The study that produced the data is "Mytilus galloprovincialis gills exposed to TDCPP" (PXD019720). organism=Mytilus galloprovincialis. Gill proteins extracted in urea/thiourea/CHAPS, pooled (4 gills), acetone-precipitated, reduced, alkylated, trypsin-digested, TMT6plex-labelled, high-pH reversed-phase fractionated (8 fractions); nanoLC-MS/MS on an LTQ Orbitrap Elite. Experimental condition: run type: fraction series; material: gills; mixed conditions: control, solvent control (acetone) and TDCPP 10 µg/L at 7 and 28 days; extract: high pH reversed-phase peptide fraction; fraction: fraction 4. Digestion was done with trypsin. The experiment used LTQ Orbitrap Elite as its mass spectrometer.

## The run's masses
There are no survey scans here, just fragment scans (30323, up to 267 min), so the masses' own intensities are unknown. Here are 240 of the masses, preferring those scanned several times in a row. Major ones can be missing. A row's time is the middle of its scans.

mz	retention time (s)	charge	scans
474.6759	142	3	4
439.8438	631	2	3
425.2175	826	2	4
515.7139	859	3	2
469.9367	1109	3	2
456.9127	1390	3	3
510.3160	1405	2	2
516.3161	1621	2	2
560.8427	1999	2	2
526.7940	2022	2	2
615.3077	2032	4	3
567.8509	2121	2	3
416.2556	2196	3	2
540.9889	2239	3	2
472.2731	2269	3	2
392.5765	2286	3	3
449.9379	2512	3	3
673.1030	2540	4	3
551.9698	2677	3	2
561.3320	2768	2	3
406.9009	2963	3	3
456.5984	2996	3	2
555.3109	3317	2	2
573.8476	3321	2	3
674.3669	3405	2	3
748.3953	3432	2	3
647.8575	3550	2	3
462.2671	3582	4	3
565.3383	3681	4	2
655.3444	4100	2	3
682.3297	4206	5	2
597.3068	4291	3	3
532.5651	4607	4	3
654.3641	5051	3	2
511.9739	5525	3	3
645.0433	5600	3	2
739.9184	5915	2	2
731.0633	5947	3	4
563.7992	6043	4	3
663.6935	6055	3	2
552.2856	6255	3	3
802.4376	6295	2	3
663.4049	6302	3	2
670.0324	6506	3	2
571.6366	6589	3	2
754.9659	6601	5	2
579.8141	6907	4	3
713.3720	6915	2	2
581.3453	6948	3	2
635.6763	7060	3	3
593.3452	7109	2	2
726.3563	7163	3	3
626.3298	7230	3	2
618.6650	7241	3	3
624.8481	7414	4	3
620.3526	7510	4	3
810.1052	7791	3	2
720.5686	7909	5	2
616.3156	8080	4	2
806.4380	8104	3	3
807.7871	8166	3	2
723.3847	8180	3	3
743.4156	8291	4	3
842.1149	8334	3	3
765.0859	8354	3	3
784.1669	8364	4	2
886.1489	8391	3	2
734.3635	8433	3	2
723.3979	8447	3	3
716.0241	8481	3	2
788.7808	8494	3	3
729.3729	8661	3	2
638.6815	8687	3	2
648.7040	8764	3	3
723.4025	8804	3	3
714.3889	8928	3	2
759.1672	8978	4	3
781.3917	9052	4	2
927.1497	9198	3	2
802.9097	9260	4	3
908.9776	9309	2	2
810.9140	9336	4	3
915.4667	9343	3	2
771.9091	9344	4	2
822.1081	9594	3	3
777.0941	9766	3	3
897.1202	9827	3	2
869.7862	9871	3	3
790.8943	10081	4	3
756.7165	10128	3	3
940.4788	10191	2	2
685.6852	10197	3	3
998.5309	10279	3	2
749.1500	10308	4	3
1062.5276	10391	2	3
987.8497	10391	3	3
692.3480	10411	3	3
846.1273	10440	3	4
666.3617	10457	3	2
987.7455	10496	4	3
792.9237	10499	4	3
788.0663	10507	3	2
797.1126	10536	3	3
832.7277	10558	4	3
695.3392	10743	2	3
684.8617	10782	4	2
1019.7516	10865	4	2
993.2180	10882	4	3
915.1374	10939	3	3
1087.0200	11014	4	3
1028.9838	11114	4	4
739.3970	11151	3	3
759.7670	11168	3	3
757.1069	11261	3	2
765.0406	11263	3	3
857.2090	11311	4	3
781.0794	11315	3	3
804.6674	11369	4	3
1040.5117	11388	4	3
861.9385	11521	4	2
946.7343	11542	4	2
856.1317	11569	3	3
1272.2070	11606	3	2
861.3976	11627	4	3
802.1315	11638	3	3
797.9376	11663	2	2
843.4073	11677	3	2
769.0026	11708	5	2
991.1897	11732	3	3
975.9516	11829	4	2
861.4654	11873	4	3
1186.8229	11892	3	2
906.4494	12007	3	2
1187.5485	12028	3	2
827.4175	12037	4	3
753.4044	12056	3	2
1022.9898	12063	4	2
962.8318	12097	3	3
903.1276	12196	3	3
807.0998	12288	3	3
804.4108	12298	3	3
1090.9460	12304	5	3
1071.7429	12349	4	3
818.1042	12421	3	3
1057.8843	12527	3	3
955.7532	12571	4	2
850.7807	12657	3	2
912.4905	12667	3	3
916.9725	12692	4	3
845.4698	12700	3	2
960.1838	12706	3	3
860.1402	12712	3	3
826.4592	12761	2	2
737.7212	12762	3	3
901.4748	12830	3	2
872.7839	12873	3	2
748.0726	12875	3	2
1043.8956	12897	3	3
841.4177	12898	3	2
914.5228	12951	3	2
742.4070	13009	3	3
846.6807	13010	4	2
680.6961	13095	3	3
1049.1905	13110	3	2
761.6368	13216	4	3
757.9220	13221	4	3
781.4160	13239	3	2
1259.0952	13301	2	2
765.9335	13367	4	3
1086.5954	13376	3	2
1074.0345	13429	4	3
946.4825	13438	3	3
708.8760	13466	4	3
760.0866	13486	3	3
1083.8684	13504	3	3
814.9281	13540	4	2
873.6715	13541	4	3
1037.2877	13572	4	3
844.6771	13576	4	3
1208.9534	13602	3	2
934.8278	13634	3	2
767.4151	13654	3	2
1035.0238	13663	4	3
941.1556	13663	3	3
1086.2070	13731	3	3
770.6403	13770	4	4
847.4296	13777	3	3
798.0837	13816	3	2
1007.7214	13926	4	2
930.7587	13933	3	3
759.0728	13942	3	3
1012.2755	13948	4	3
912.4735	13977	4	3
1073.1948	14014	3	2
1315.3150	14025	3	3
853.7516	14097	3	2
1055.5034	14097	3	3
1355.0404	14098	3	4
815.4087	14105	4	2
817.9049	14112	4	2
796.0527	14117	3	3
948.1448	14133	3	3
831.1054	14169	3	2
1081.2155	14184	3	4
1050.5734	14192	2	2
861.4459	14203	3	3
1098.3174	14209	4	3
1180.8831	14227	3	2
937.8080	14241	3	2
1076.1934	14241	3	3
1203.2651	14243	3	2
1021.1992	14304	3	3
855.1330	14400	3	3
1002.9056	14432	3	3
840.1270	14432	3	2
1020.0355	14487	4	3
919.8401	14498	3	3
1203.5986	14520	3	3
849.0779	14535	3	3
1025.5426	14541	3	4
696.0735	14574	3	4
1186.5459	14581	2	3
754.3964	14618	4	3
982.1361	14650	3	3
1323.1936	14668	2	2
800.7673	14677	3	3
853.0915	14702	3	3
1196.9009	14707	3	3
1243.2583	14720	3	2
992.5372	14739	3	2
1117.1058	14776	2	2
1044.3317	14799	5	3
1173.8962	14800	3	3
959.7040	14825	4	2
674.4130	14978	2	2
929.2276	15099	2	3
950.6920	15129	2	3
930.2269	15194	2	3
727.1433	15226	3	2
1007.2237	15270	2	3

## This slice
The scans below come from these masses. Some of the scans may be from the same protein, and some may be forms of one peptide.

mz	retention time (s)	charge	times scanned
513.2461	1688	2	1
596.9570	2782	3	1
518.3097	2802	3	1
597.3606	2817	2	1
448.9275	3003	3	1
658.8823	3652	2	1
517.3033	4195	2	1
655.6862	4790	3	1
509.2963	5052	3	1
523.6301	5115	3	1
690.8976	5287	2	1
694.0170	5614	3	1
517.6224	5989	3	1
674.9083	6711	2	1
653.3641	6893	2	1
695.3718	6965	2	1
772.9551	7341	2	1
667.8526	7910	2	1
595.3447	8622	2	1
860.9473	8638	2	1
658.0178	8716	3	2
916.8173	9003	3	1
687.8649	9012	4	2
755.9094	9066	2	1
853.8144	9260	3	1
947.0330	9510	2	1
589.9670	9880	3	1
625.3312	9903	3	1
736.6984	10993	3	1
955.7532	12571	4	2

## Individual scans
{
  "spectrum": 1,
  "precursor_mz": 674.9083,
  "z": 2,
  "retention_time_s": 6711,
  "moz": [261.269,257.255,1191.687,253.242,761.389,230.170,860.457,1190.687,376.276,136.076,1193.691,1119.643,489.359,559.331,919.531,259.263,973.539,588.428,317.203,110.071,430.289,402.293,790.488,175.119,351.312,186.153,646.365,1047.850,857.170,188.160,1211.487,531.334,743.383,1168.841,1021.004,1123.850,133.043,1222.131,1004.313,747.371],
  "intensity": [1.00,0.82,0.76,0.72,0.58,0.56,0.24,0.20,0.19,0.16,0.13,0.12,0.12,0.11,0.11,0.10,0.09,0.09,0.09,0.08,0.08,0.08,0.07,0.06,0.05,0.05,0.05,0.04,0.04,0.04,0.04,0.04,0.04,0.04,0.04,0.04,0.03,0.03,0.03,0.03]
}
Best hit: (tmt)-SLESDVLK(tmt)
Probability: 99%
Peak identities:
- b5, 761.389
- whole tag, 230.170
- b6, 860.457
- y1, 376.276
- y2, 489.359
- b3, 559.331
- y6, 919.531
- b7, 973.539
- y3, 588.428
- b1, 317.203
- b2, 430.289
- a2, 402.293
- y5, 790.488
- b4, 646.365
- a3, 531.334
- b5-H2O, 743.383

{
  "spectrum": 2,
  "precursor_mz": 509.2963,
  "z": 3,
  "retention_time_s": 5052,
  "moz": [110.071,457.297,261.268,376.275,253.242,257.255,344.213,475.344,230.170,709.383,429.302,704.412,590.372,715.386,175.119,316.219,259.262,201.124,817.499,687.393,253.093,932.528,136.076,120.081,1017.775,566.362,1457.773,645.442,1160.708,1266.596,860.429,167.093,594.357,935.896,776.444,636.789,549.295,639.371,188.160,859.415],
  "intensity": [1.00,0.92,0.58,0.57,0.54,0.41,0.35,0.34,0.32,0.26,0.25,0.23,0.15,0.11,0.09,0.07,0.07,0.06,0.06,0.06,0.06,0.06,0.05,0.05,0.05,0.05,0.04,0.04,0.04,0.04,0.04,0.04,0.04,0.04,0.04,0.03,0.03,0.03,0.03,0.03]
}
Best hit: (tmt)-NLHDLNDVK(tmt)
Probability: 99%
Peak identities:
- Imm-H, 110.071
- b2, 457.297
- y1, 376.275
- b1, 344.213
- y2, 475.344
- whole tag, 230.170
- b4, 709.383
- a2, 429.302
- y4, 704.412
- y3, 590.372
- a1, 316.219
- y5, 817.499
- y4-NH3, 687.393
- int(HD), 253.093
- y6, 932.528
- a3, 566.362
- b3, 594.357

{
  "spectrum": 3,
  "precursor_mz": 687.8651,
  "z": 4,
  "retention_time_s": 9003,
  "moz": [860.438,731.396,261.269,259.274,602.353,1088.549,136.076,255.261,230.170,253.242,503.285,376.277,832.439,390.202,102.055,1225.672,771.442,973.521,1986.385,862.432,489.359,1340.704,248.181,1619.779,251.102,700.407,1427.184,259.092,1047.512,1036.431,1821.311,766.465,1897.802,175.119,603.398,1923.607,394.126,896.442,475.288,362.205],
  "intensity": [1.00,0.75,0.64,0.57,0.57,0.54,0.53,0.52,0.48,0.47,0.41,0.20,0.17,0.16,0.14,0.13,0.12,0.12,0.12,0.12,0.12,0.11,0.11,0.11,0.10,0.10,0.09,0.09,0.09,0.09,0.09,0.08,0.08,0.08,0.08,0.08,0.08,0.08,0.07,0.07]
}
Best hit: (tmt)-C(cam)IVEELDYDSDGK(tmt)YNLK(tmt)
Probability: 99%
Peak identities:
- b5, 860.438
- b4, 731.396
- b3, 602.353
- b7, 1088.549
- Imm-Y, 136.076
- whole tag, 230.170
- b2, 503.285
- y1, 376.277
- a5, 832.439
- b1, 390.202
- Imm-E, 102.055
- b6, 973.521
- y2, 489.359
- int(EE), 259.092
- y4, 766.465
- y3, 603.398
- int(DYD), 394.126
- a2, 475.288
- a1, 362.205

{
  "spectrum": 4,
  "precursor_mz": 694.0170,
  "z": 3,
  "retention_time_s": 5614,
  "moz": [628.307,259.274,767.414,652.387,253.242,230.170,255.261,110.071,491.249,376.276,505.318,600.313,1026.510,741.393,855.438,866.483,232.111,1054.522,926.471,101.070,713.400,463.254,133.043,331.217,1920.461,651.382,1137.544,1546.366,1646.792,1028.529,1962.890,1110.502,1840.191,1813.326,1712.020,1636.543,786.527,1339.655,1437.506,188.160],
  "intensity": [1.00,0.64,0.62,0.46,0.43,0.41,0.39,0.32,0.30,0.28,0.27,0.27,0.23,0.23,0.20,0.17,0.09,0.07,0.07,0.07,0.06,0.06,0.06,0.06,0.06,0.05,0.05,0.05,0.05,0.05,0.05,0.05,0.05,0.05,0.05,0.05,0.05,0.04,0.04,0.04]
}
Best hit: (tmt)-TC(cam)HINAQC(cam)VDFEK(tmt)
Probability: 99%
Peak identities:
- b3, 628.307
- y4, 767.414
- y3, 652.387
- whole tag, 230.170
- Imm-H, 110.071
- b2, 491.249
- y1, 376.276
- y2, 505.318
- a3, 600.313
- y6, 1026.510
- b4, 741.393
- b5, 855.438
- y5, 866.483
- b7, 1054.522
- b6, 926.471
- Imm-Q, 101.070
- a4, 713.400
- a2, 463.254
- Imm-C(cam), 133.043
- b1, 331.217
- y7-NH3, 1137.544
- y9, 1339.655

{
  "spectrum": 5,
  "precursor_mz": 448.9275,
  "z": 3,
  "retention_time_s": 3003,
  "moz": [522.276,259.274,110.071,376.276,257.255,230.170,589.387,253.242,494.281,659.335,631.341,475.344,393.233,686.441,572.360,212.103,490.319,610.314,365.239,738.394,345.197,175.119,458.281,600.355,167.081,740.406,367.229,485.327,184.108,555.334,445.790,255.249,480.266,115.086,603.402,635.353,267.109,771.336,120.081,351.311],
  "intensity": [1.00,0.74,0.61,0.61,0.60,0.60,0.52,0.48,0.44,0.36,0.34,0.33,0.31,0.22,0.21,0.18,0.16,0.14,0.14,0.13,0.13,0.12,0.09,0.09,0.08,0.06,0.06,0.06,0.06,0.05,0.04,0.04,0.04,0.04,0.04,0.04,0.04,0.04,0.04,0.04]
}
Best hit: (tmt)-YEHPNVK(tmt)
Probability: 99%
Peak identities:
- b2, 522.276
- Imm-H, 110.071
- y1, 376.276
- whole tag, 230.170
- y3, 589.387
- a2, 494.281
- b3, 659.335
- a3, 631.341
- y2, 475.344
- b1, 393.233
- y4, 686.441
- y3-NH3, 572.360
- int(PN), 212.103
- a1, 365.239
- int(PN-CO), 184.108
- int(EH), 267.109

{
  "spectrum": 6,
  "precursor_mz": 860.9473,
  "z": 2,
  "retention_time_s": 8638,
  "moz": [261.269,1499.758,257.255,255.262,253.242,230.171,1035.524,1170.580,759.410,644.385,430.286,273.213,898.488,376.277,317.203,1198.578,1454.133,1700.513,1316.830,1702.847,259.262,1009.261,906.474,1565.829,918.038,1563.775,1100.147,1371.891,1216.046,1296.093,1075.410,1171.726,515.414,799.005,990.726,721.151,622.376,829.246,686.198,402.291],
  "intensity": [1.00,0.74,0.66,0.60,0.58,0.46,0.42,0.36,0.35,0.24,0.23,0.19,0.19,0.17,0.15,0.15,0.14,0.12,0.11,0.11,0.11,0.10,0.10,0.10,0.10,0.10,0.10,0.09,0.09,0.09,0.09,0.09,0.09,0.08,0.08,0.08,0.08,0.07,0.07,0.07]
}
Best hit: (tmt)-SIVDDFEYM(ox)K(tmt)
Probability: 99%
Peak identities:
- whole tag, 230.171
- b7, 1035.524
- b5, 759.410
- b4, 644.385
- b2, 430.286
- y5-CH4SO, 898.488
- y1, 376.277
- b1, 317.203
- b8, 1198.578
- b6, 906.474
- y3-CH4SO, 622.376
- a2, 402.291

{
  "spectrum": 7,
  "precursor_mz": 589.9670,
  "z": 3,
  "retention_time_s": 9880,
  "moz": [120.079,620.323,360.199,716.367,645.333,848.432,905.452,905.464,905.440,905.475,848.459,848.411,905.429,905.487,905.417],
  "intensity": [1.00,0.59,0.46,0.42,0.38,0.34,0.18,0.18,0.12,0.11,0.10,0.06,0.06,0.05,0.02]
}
Best hit: (tmt)-GEFGLDGFAGLDGQR
Probability: 90%
Peak identities:
- Imm-F, 120.079
- b4, 620.323
- y3, 360.199
- y7, 716.367
- y6, 645.333
- b6, 848.432
- b7, 905.452

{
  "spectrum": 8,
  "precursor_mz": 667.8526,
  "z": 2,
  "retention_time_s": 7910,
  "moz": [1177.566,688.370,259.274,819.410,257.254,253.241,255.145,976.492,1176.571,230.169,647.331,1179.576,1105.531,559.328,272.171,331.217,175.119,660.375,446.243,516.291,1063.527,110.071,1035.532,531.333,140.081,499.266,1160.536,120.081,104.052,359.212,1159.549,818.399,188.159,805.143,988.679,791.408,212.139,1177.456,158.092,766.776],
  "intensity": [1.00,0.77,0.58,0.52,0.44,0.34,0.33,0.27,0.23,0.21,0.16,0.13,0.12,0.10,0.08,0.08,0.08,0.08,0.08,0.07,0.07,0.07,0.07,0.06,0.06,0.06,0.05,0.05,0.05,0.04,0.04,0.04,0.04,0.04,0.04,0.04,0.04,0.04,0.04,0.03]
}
Best hit: (tmt)-ESLEMPFPR
Probability: 99%
Peak identities:
- b4, 688.370
- b5, 819.410
- y2-NH3, 255.145
- y8, 976.492
- whole tag, 230.169
- y5, 647.331
- b3, 559.328
- y2, 272.171
- a1, 331.217
- y1, 175.119
- a4, 660.375
- b2, 446.243
- y4, 516.291
- b7, 1063.527
- a7, 1035.532
- a3, 531.333
- y4-NH3, 499.266
- Imm-F, 120.081
- Imm-M, 104.052
- b1, 359.212
- y1-NH3, 158.092

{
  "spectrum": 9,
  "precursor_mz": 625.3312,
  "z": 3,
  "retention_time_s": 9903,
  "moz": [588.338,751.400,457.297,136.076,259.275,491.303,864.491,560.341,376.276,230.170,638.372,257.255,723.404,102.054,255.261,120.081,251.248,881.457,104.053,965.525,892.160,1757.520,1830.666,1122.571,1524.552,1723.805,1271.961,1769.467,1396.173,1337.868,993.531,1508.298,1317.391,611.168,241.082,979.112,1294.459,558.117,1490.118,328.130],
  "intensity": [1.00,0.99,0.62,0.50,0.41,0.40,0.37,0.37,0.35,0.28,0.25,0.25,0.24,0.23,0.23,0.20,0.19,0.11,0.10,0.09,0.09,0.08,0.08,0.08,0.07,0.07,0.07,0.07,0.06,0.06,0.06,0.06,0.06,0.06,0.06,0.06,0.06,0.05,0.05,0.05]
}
Best hit: (tmt)-LNMYLEENFDK(tmt)
Probability: 99%
Peak identities:
- b3, 588.338
- b4, 751.400
- b2, 457.297
- Imm-Y, 136.076
- y2, 491.303
- b5, 864.491
- a3, 560.341
- y1, 376.276
- whole tag, 230.170
- y3, 638.372
- a4, 723.404
- Imm-E, 102.054
- Imm-F, 120.081
- y5, 881.457
- Imm-M, 104.053
- b7, 1122.571
- b6, 993.531

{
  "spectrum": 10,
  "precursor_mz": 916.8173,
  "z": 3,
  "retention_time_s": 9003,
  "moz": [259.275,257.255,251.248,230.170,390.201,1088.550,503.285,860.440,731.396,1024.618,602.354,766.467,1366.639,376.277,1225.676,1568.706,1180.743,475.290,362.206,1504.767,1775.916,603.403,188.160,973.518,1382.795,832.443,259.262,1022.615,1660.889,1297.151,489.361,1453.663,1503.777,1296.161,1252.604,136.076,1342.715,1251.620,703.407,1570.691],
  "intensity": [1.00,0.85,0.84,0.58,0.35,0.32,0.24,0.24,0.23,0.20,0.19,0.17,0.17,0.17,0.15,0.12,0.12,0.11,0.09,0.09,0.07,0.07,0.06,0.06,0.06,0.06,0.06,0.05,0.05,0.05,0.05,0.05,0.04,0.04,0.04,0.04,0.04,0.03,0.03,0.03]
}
Same neutral mass as scan 3, at another charge and at about the same time. Shared peaks include scan 3's b4, b5, b6, b7, y1, y2, y3 and y4.
Best hit: (tmt)-C(cam)IVEELDYDSDGK(tmt)YNLK(tmt)
Probability: 99%
Peak identities:
- whole tag, 230.170
- b1, 390.201
- b7, 1088.550
- b2, 503.285
- b5, 860.440
- b4, 731.396
- b3, 602.354
- y4, 766.467
- b9, 1366.639
- y1, 376.277
- b11, 1568.706
- y6, 1180.743
- a2, 475.290
- a1, 362.206
- y11, 1775.916
- y3, 603.403
- b6, 973.518
- y8, 1382.795
- a5, 832.443
- y10, 1660.889
- y2, 489.361
- b10, 1453.663
- Imm-Y, 136.076
- b8, 1251.620

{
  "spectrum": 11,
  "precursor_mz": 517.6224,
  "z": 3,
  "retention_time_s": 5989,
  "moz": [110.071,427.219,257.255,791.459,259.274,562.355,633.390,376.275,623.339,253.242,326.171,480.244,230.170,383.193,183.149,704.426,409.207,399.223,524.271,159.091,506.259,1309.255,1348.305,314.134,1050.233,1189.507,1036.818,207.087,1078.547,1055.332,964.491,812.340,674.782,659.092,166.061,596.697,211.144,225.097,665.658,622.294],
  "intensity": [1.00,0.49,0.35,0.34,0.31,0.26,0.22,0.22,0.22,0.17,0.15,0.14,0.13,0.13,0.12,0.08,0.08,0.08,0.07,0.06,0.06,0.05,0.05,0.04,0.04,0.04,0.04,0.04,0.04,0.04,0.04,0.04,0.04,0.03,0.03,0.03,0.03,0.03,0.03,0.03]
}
Best hit: not identified

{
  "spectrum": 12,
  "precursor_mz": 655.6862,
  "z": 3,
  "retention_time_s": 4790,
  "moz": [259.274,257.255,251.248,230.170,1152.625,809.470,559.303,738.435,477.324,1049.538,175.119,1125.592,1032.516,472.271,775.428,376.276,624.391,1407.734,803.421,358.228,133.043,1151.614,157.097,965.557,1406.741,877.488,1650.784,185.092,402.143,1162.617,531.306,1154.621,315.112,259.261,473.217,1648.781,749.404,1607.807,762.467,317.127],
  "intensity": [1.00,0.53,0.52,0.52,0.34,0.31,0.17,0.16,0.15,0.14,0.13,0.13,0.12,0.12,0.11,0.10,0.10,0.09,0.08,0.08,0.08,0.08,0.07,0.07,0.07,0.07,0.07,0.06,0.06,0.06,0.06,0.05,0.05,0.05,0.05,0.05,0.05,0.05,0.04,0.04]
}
Best hit: (tmt)-QNSPFIGDDETK(tmt)R
Probability: 99%
Peak identities:
- whole tag, 230.170
- b3, 559.303
- y7, 1049.538
- y1, 175.119
- y7-NH3, 1032.516
- b2, 472.271
- a5, 775.428
- y10 isotope, 1407.734
- b5, 803.421
- b1, 358.228
- y10, 1406.741
- y5, 877.488
- y8, 1162.617
- a3, 531.306
- y12, 1607.807
- y4, 762.467

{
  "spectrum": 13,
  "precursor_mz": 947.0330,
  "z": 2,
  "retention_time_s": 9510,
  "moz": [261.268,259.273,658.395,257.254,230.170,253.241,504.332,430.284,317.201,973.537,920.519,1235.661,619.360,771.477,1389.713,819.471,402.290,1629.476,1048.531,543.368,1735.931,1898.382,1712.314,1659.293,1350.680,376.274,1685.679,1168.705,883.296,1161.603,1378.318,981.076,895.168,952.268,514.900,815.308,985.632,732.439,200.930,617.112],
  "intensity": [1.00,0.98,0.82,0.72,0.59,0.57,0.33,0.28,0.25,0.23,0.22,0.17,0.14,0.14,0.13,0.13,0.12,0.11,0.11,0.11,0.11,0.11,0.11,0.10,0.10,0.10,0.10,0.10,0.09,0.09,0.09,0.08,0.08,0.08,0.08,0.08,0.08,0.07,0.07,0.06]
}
Best hit: (tmt)-SLLDLSDTSIDQK(tmt)
Probability: 99%
Peak identities:
- b4, 658.395
- whole tag, 230.170
- y2, 504.332
- b2, 430.284
- b1, 317.201
- b7, 973.537
- y6, 920.519
- y9, 1235.661
- y3, 619.360
- b5, 771.477
- b11, 1389.713
- y5, 819.471
- a2, 402.290
- b3, 543.368
- y10, 1350.680
- y1, 376.274
- b9, 1161.603
- y4, 732.439

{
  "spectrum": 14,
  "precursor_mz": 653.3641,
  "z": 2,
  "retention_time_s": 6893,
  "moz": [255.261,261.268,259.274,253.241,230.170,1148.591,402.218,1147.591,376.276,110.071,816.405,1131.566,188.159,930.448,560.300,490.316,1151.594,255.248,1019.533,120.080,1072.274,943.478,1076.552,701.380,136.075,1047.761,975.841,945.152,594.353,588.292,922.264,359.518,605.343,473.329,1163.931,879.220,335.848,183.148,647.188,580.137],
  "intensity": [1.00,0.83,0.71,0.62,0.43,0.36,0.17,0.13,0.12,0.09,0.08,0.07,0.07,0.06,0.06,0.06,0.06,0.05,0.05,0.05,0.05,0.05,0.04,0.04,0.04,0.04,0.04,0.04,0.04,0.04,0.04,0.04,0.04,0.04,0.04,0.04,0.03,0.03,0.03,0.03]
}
Best hit: (tmt)-GDWLDNK(tmt)
Probability: 85%
Also possible: another sequence or form (15%)
Peak identities:
- whole tag, 230.170
- b2, 402.218
- y1, 376.276
- b5, 816.405
- b6, 930.448
- a3, 560.300
- y2, 490.316
- y6, 1019.533
- b4, 701.380
- b3, 588.292
- y3, 605.343

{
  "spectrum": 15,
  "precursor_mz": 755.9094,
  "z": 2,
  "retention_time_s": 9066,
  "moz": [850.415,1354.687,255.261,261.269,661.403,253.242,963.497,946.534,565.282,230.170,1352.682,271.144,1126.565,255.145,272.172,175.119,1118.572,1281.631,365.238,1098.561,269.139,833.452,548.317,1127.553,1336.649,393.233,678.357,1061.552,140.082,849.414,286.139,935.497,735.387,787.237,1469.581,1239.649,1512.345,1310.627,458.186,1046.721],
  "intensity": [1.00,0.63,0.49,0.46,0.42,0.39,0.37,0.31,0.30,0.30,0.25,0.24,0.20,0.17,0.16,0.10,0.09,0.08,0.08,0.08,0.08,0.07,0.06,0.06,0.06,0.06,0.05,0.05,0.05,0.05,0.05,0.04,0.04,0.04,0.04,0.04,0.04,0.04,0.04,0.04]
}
Best hit: (tmt)-YGDIGDIYIPR
Probability: 99%
Peak identities:
- b6, 850.415
- y5, 661.403
- b7, 963.497
- y8, 946.534
- b3, 565.282
- whole tag, 230.170
- b8, 1126.565
- y2-NH3, 255.145
- y2, 272.172
- y1, 175.119
- a1, 365.238
- a8, 1098.561
- y7, 833.452
- y4, 548.317
- b1, 393.233
- int(GDI), 286.139
- a7, 935.497
- b5, 735.387
- b9, 1239.649

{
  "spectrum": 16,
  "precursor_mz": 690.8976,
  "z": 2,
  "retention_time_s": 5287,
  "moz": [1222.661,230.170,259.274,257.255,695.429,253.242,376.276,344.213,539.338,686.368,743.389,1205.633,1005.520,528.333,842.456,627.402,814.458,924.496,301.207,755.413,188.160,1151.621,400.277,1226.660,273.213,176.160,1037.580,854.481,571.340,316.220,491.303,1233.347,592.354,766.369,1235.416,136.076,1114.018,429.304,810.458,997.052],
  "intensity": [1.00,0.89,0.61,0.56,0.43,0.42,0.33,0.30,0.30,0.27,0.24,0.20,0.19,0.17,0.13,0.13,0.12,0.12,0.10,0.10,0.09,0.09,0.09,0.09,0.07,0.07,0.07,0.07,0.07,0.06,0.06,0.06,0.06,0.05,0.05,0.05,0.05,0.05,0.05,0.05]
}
Best hit: (tmt)-NLNDGVYK(tmt)
Probability: 99%
Peak identities:
- whole tag, 230.170
- y4, 695.429
- y1, 376.276
- b1, 344.213
- y2, 539.338
- b4, 686.368
- b5, 743.389
- b7, 1005.520
- b6, 842.456
- a6, 814.458
- y6, 924.496
- y7, 1037.580
- b3, 571.340
- a1, 316.220
- Imm-Y, 136.076
- a2, 429.304
- y5, 810.458
Further peaks fit a co-eluting peptide: (tmt)-AVQVYTDK(tmt), 2+, precursor 691.41. Ions: b2 400.277, y2 491.303, b3 528.333, y3 592.354, b4 627.402, y4 755.413, y5 854.481

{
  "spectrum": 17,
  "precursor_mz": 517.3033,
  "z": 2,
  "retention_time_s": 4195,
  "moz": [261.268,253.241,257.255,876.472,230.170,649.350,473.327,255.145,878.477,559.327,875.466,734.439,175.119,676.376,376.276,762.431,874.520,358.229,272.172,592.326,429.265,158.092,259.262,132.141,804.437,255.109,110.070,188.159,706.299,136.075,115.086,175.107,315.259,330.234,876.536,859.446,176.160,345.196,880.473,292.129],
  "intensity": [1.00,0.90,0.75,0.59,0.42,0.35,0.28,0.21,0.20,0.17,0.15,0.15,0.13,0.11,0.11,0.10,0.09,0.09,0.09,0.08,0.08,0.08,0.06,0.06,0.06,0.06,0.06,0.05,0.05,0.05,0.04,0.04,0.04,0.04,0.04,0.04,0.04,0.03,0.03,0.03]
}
Best hit: (tmt)-QAYGLPR
Probability: 99%
Peak identities:
- whole tag, 230.170
- b4, 649.350
- y2-NH3, 255.145
- a5, 734.439
- y1, 175.119
- y6, 676.376
- b5, 762.431
- b1, 358.229
- y2, 272.172
- b3, 592.326
- b2, 429.265
- y1-NH3, 158.092
- Imm-Y, 136.075
- a1, 330.234
- int(AYG), 292.129

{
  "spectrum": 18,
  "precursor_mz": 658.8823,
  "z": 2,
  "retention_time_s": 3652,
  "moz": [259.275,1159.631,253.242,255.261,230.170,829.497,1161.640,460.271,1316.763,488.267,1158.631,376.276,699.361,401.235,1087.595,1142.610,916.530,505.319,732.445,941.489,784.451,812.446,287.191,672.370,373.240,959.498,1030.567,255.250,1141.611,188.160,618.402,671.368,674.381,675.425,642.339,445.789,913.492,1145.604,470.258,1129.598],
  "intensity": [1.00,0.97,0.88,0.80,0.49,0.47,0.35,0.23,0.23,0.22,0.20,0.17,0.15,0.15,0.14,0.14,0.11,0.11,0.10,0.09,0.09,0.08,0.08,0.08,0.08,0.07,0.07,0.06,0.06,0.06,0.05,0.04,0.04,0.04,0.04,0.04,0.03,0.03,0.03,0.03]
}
Best hit: (tmt)-GNSPGGIEK(tmt)
Probability: 99%
Peak identities:
- whole tag, 230.170
- y6, 829.497
- a3, 460.271
- prec, 1316.763
- b3, 488.267
- y1, 376.276
- b6, 699.361
- b2, 401.235
- y7, 916.530
- y2, 505.319
- y5, 732.445
- b8, 941.489
- a7, 784.451
- b7, 812.446
- b1, 287.191
- a2, 373.240
- y8, 1030.567
- y3, 618.402
- a6, 671.368
- y4, 675.425
- b5, 642.339
- a8, 913.492
- b3-H2O, 470.258

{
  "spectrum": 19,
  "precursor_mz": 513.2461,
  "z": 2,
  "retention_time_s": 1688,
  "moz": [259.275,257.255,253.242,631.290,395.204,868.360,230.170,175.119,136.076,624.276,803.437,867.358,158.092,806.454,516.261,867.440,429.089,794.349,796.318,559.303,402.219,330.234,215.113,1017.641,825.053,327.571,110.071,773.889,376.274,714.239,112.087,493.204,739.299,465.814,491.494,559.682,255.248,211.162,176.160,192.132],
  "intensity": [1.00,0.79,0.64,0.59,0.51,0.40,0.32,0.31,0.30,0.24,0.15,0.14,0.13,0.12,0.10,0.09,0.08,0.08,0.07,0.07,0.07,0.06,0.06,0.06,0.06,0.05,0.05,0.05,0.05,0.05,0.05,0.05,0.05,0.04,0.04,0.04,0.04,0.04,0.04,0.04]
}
Best hit: (tmt)-GDGGDYGR
Probability: 98%
Peak identities:
- b5, 631.290
- y3, 395.204
- whole tag, 230.170
- y1, 175.119
- Imm-Y, 136.076
- y6, 624.276
- y1-NH3, 158.092
- b4, 516.261
- b6, 794.349
- b2, 402.219
- y2-NH3, 215.113
- Imm-R-NH3, 112.087
- y4-NH3, 493.204
- y7, 739.299

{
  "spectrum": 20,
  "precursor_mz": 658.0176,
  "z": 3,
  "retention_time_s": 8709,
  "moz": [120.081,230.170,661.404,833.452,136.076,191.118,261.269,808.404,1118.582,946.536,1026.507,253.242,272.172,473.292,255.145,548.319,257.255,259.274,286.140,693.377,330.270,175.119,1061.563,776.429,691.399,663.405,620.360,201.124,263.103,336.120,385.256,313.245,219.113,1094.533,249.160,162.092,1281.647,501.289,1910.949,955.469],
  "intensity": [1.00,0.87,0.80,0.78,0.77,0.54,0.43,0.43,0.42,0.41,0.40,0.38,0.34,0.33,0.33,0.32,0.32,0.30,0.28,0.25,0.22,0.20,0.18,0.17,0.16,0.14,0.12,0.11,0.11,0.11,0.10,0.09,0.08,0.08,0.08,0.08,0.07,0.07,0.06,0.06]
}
Against scan 15, this peptide measures about 461.23 Da heavier. Recurring here: scan 15's y1, y2, y4, y5, y7 and y8. Moved by the same mass: that scan's b3 to 1026.507 (b7 here).
Best hit: AFDK(tmt)YGDIGDIYIPR
Probability: 99%
Peak identities:
- Imm-F, 120.081
- whole tag, 230.170
- y5, 661.404
- y7, 833.452
- Imm-Y, 136.076
- a2, 191.118
- y10, 1118.582
- y8, 946.536
- b7, 1026.507
- y2, 272.172
- int(DK(tmt)), 473.292
- y2-NH3, 255.145
- y4, 548.319
- int(GDI), 286.140
- int(DK(tmt)YG), 693.377
- y1, 175.119
- y9, 1061.563
- y6, 776.429
- b4, 691.399
- a4, 663.405
- int(FDK(tmt)), 620.360
- int(FD), 263.103
- int(YGD), 336.120
- y3, 385.256
- b2, 219.113
- y11, 1281.647

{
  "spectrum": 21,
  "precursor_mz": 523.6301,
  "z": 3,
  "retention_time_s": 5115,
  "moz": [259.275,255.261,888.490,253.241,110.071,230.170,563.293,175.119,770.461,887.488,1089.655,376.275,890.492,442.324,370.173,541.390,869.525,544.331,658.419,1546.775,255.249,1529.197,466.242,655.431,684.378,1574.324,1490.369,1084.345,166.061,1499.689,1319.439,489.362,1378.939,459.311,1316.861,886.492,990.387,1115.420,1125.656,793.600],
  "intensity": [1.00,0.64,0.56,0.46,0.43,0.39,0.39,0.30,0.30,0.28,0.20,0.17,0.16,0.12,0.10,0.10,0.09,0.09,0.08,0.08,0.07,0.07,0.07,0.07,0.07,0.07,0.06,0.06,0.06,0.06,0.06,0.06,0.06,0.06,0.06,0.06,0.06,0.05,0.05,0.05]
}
Best hit: (tmt)-LVVNDVHPGYAR
Probability: 99%
Peak identities:
- Imm-H, 110.071
- whole tag, 230.170
- y5, 563.293
- y1, 175.119
- b5, 770.461
- b2, 442.324
- b3, 541.390
- b6, 869.525
- y4, 466.242
- b4, 655.431

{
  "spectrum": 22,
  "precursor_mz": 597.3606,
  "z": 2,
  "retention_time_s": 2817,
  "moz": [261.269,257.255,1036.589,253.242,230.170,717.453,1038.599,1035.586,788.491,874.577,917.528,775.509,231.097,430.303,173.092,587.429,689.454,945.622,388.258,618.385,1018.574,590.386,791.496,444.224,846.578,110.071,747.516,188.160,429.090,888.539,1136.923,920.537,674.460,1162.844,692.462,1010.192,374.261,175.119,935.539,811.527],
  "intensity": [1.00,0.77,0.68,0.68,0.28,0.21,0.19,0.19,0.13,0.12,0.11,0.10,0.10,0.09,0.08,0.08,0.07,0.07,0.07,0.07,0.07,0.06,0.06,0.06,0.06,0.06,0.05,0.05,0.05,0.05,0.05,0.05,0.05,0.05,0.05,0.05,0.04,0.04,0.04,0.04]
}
Best hit: (tmt)-K(tmt)STVAET
Probability: 50%
Also possible: another sequence or form (50%)
Peak identities:
- whole tag, 230.170
- b4, 874.577
- b3, 775.509
- y2-H2O, 231.097
- b1, 587.429
- b5, 945.622
- a4, 846.578
- a3, 747.516
- b2, 674.460

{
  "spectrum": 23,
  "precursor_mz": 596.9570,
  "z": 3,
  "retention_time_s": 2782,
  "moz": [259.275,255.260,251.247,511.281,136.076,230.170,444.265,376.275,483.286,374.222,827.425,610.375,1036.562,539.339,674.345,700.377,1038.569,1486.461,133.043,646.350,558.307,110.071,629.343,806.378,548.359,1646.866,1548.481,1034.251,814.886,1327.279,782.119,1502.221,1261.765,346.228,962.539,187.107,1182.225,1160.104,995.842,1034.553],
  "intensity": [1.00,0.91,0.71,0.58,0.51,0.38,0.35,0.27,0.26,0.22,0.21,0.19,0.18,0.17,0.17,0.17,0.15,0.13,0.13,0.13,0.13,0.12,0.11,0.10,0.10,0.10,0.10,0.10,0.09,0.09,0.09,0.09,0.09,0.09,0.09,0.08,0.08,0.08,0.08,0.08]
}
Best hit: (tmt)-GSHYC(cam)QGC(cam)AYK(tmt)
Probability: 99%
Peak identities:
- b3, 511.281
- Imm-Y, 136.076
- whole tag, 230.170
- y1, 376.275
- a3, 483.286
- b2, 374.222
- y5, 827.425
- y3, 610.375
- y2, 539.339
- b4, 674.345
- Imm-C(cam), 133.043
- a4, 646.350
- Imm-H, 110.071
- a2, 346.228

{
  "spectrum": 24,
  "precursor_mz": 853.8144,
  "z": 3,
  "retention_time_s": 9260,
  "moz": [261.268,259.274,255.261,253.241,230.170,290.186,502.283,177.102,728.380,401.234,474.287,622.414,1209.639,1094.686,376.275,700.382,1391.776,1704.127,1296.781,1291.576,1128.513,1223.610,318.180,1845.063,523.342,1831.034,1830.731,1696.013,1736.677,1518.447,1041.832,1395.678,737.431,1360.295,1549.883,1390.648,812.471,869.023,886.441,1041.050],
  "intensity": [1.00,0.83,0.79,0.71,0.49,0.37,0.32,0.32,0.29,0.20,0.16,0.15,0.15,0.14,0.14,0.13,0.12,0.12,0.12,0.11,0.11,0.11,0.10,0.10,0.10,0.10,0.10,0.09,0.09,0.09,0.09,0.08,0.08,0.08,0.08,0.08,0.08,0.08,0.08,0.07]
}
Best hit: (tmt)-GNTPEPVSPDELK(tmt)DVFK(tmt)
Probability: 99%
Peak identities:
- whole tag, 230.170
- b3, 502.283
- b5, 728.380
- b2, 401.234
- a3, 474.287
- y3, 622.414
- y5, 1094.686
- y1, 376.275
- a5, 700.382
- b10, 1223.610
- y2, 523.342
- y4, 737.431
- int(PDELK(tmt)), 812.471

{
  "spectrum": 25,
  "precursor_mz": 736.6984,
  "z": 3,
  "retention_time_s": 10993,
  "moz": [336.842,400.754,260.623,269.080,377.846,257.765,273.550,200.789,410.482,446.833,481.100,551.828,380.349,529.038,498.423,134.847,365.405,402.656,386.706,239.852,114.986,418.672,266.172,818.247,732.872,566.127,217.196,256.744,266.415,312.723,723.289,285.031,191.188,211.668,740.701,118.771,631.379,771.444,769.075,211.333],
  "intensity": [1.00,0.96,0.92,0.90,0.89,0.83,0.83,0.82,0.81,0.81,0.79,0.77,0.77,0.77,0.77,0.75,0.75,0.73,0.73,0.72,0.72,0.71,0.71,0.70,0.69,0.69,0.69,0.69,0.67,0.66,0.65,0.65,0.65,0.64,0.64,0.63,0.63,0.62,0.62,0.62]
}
Best hit: no reliable match

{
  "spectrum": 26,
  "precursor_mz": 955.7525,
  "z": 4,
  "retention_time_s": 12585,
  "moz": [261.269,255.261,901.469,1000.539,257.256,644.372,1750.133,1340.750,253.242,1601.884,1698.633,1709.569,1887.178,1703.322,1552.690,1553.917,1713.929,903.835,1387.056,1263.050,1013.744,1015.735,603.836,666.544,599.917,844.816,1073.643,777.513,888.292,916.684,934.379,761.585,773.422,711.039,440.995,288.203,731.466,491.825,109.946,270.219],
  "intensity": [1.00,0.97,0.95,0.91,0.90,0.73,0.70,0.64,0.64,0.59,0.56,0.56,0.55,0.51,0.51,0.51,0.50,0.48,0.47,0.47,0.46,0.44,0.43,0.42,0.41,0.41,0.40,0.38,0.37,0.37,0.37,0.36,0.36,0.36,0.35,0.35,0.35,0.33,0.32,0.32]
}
Best hit: (tmt)-DNNSEK(tmt)EEETK(tmt)DEMLLNLVQEVQELR
Probability: 90%
Peak identities:
- y7, 901.469
- y8, 1000.539
- y5, 644.372
- y11, 1340.750
- y14, 1713.929
- y6, 773.422
- y2, 288.203

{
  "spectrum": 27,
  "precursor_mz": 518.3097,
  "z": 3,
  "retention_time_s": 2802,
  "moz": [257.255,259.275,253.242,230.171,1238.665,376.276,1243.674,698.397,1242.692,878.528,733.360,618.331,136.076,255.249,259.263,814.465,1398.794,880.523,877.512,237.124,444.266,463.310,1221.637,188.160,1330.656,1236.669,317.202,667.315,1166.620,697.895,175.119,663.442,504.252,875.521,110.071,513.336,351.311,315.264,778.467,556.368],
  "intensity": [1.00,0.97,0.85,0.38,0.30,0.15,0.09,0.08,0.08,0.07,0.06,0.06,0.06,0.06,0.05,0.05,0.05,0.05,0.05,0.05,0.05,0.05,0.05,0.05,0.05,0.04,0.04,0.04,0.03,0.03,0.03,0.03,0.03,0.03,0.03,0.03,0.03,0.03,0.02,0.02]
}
Best hit: (tmt)-SSVDDK(tmt)SK(tmt)
Probability: 90%
Peak identities:
- whole tag, 230.171
- y1, 376.276
- b5, 733.360
- b4, 618.331
- y2, 463.310
- b1, 317.202

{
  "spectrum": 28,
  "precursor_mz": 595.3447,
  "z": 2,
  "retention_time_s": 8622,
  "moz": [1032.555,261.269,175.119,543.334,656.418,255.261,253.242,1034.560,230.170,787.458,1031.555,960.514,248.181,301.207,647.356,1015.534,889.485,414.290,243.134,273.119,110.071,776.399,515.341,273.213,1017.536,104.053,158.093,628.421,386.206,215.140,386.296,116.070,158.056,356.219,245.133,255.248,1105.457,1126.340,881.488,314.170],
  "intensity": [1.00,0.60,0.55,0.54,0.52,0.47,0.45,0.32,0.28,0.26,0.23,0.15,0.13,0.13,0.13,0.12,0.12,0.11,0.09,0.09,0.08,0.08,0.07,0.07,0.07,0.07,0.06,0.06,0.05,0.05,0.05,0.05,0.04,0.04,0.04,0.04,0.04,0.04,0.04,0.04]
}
Best hit: (tmt)-ALELMLDR
Probability: 99%
Peak identities:
- y1, 175.119
- b3, 543.334
- b4, 656.418
- whole tag, 230.170
- b5, 787.458
- b1, 301.207
- y5, 647.356
- y7, 889.485
- b2, 414.290
- y2-NH3, 273.119
- y6, 776.399
- a3, 515.341
- a1, 273.213
- Imm-M, 104.053
- y1-NH3, 158.093
- a4, 628.421
- y3-NH3, 386.206
- a2, 386.296
- int(LEL), 356.219

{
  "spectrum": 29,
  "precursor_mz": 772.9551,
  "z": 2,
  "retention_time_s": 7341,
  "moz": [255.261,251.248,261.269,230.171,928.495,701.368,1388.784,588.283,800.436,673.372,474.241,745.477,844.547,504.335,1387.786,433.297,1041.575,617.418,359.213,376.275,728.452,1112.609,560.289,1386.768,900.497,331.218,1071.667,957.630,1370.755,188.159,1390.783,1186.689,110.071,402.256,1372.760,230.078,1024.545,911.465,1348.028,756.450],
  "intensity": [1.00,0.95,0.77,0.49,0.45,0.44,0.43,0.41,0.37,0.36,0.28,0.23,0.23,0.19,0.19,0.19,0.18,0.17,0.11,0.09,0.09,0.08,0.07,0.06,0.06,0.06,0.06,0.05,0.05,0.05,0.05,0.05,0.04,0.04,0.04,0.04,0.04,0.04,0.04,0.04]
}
Best hit: (tmt)-EDNIVQLAGK(tmt)
Probability: 99%
Peak identities:
- whole tag, 230.171
- b6, 928.495
- b4, 701.368
- b3, 588.283
- b5, 800.436
- a4, 673.372
- b2, 474.241
- y5, 745.477
- y6, 844.547
- y3, 504.335
- y2, 433.297
- b7, 1041.575
- y4, 617.418
- b1, 359.213
- y1, 376.275
- y5-NH3, 728.452
- b8, 1112.609
- a3, 560.289
- a6, 900.497
- a1, 331.218
- y8, 1071.667
- y7, 957.630
- y9, 1186.689
- int(DN), 230.078
- b7-NH3, 1024.545
- b6-NH3, 911.465

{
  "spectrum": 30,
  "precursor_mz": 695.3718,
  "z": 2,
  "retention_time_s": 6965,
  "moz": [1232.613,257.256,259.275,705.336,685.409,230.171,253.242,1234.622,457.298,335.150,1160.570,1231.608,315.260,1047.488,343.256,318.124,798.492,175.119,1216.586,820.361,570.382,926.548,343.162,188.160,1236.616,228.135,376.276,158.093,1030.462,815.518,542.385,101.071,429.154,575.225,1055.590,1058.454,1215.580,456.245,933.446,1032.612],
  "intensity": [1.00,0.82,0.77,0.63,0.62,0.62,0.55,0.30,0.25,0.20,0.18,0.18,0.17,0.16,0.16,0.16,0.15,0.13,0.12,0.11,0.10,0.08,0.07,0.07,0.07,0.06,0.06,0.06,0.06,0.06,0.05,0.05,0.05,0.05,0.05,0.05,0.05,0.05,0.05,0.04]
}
Best hit: (tmt)-LNIDLQEC(cam)R
Probability: 99%
Peak identities:
- y5, 705.336
- b4, 685.409
- whole tag, 230.171
- b2, 457.298
- y2, 335.150
- a1, 315.260
- y8, 1047.488
- b1, 343.256
- y2-NH3, 318.124
- b5, 798.492
- y1, 175.119
- y6, 820.361
- b3, 570.382
- b6, 926.548
- int(NID), 343.162
- y1-NH3, 158.093
- y8-NH3, 1030.462
- a3, 542.385
- Imm-Q, 101.071
- y4-NH3, 575.225
- b7, 1055.590
- int(NIDL), 456.245
- y7, 933.446

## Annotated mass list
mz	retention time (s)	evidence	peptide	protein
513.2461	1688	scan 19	(tmt)-GDGGDYGR	Collagen, type IV, alpha (A0A8B6CMT7)
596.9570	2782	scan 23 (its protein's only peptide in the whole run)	(tmt)-GSHYC(cam)QGC(cam)AYK(tmt)	Cysteine-rich PDZ-binding protein (A0A8B6ES31) (rests on one peptide)
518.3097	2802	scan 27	(tmt)-SSVDDK(tmt)SK(tmt)	receptor protein-tyrosine kinase (A0A8B6DH21)
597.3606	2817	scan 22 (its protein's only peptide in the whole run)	(tmt)-K(tmt)STVAET (uncertain)	E3 UFM1-protein ligase-like C-terminal domain-containing protein (A0A8B6DHE2), if the peptide is right (rests on one peptide)
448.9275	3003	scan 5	(tmt)-YEHPNVK(tmt)	NAD(P)H oxidase (H2O2-forming) (A0A8B6GX76)
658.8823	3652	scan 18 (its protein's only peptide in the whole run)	(tmt)-GNSPGGIEK(tmt)	THD domain-containing protein (A0A8B6F0P1) (rests on one peptide)
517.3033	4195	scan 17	(tmt)-QAYGLPR	NAD(P)H oxidase (H2O2-forming) (A0A8B6GX76)
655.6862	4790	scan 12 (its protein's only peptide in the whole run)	(tmt)-QNSPFIGDDETK(tmt)R	Uncharacterized protein (A0A3L5TRI1) (rests on one peptide)
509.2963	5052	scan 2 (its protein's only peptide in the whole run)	(tmt)-NLHDLNDVK(tmt)	Nitric oxide synthase 1 (A0A8B6G6T2) (rests on one peptide)
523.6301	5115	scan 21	(tmt)-LVVNDVHPGYAR	CARD domain-containing protein (A0A8B6F939)
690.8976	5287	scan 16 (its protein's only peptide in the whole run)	(tmt)-NLNDGVYK(tmt)	Fibrinogen C-terminal domain-containing protein (A0A8B6EE26) (rests on one peptide)
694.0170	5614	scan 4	(tmt)-TC(cam)HINAQC(cam)VDFEK(tmt)	Nidogen (Entactin) (A0A8B6HLK7)
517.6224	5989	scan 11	not assigned	-
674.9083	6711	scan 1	(tmt)-SLESDVLK(tmt)	General vesicular transport factor p115 (A0A8B6BYG9)
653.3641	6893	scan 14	(tmt)-GDWLDNK(tmt)	CARD domain-containing protein (A0A8B6F939)
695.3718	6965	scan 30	(tmt)-LNIDLQEC(cam)R	General vesicular transport factor p115 (A0A8B6BYG9)
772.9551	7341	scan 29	(tmt)-EDNIVQLAGK(tmt)	FAS1 domain-containing protein (A0A8B6F6T7)
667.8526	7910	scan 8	(tmt)-ESLEMPFPR	NAD(P)H oxidase (H2O2-forming) (A0A8B6GX76)
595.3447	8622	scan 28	(tmt)-ALELMLDR	Acyl-CoA dehydrogenase family member 10 (A0A8B6H501)
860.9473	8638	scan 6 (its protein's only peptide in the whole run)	(tmt)-SIVDDFEYM(ox)K(tmt)	p24 family protein delta-1 (A0A8B6EG22) (rests on one peptide)
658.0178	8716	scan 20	AFDK(tmt)YGDIGDIYIPR	Splicing factor, arginine/serine-rich 2 (A0A8B6D9Q5)
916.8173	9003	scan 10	(tmt)-C(cam)IVEELDYDSDGK(tmt)YNLK(tmt)	Calcium kinase dependent protein (A0A3R5UB71)
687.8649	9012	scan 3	(tmt)-C(cam)IVEELDYDSDGK(tmt)YNLK(tmt)	Calcium kinase dependent protein (A0A3R5UB71)
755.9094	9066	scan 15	(tmt)-YGDIGDIYIPR	Splicing factor, arginine/serine-rich 2 (A0A8B6D9Q5)
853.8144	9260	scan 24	(tmt)-GNTPEPVSPDELK(tmt)DVFK(tmt)	receptor protein-tyrosine kinase (A0A8B6DH21)
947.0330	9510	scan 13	(tmt)-SLLDLSDTSIDQK(tmt)	NAD(P)H oxidase (H2O2-forming) (A0A8B6GX76)
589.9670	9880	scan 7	(tmt)-GEFGLDGFAGLDGQR	Collagen, type IV, alpha (A0A8B6CMT7)
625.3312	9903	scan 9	(tmt)-LNMYLEENFDK(tmt)	TNF ligand-like 1 (A0A0C5PIY0)
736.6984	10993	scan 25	not assigned	-
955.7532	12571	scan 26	(tmt)-DNNSEK(tmt)EEETK(tmt)DEMLLNLVQEVQELR	receptor protein-tyrosine kinase (A0A8B6DH21)

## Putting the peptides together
- Scans 1 and 30: 2 peptides of General vesicular transport factor p115 (MGAL_10B080518, A0A8B6BYG9). These scans cover residues 622-629 and 787-795 of its 947 residues.
- Scans 5, 8, 13 and 17: 4 peptides of NAD(P)H oxidase (H2O2-forming) (MGAL_10B090349, A0A8B6GX76). These scans cover residues 135-143, 469-475, 935-947 and 1526-1532 of its 1571 residues.
- Scans 7 and 19: 2 peptides of Collagen, type IV, alpha (MGAL_10B012425, A0A8B6CMT7). These scans cover residues 481-488 and 1128-1142 of its 1734 residues.
- Scans 14 and 21: 2 peptides of CARD domain-containing protein (MGAL_10B000820, A0A8B6F939). These scans cover residues 917-928 and 1029-1035 of its 1516 residues.
- Scans 15 and 20: 2 peptides of Splicing factor, arginine/serine-rich 2 (MGAL_10B030242, A0A8B6D9Q5). These scans cover residues 33-47 of its 195 residues.
- Scans 24, 26 and 27: 3 peptides of receptor protein-tyrosine kinase (MGAL_10B044422, A0A8B6DH21). These scans cover residues 179-203 and 246-271 of its 1050 residues.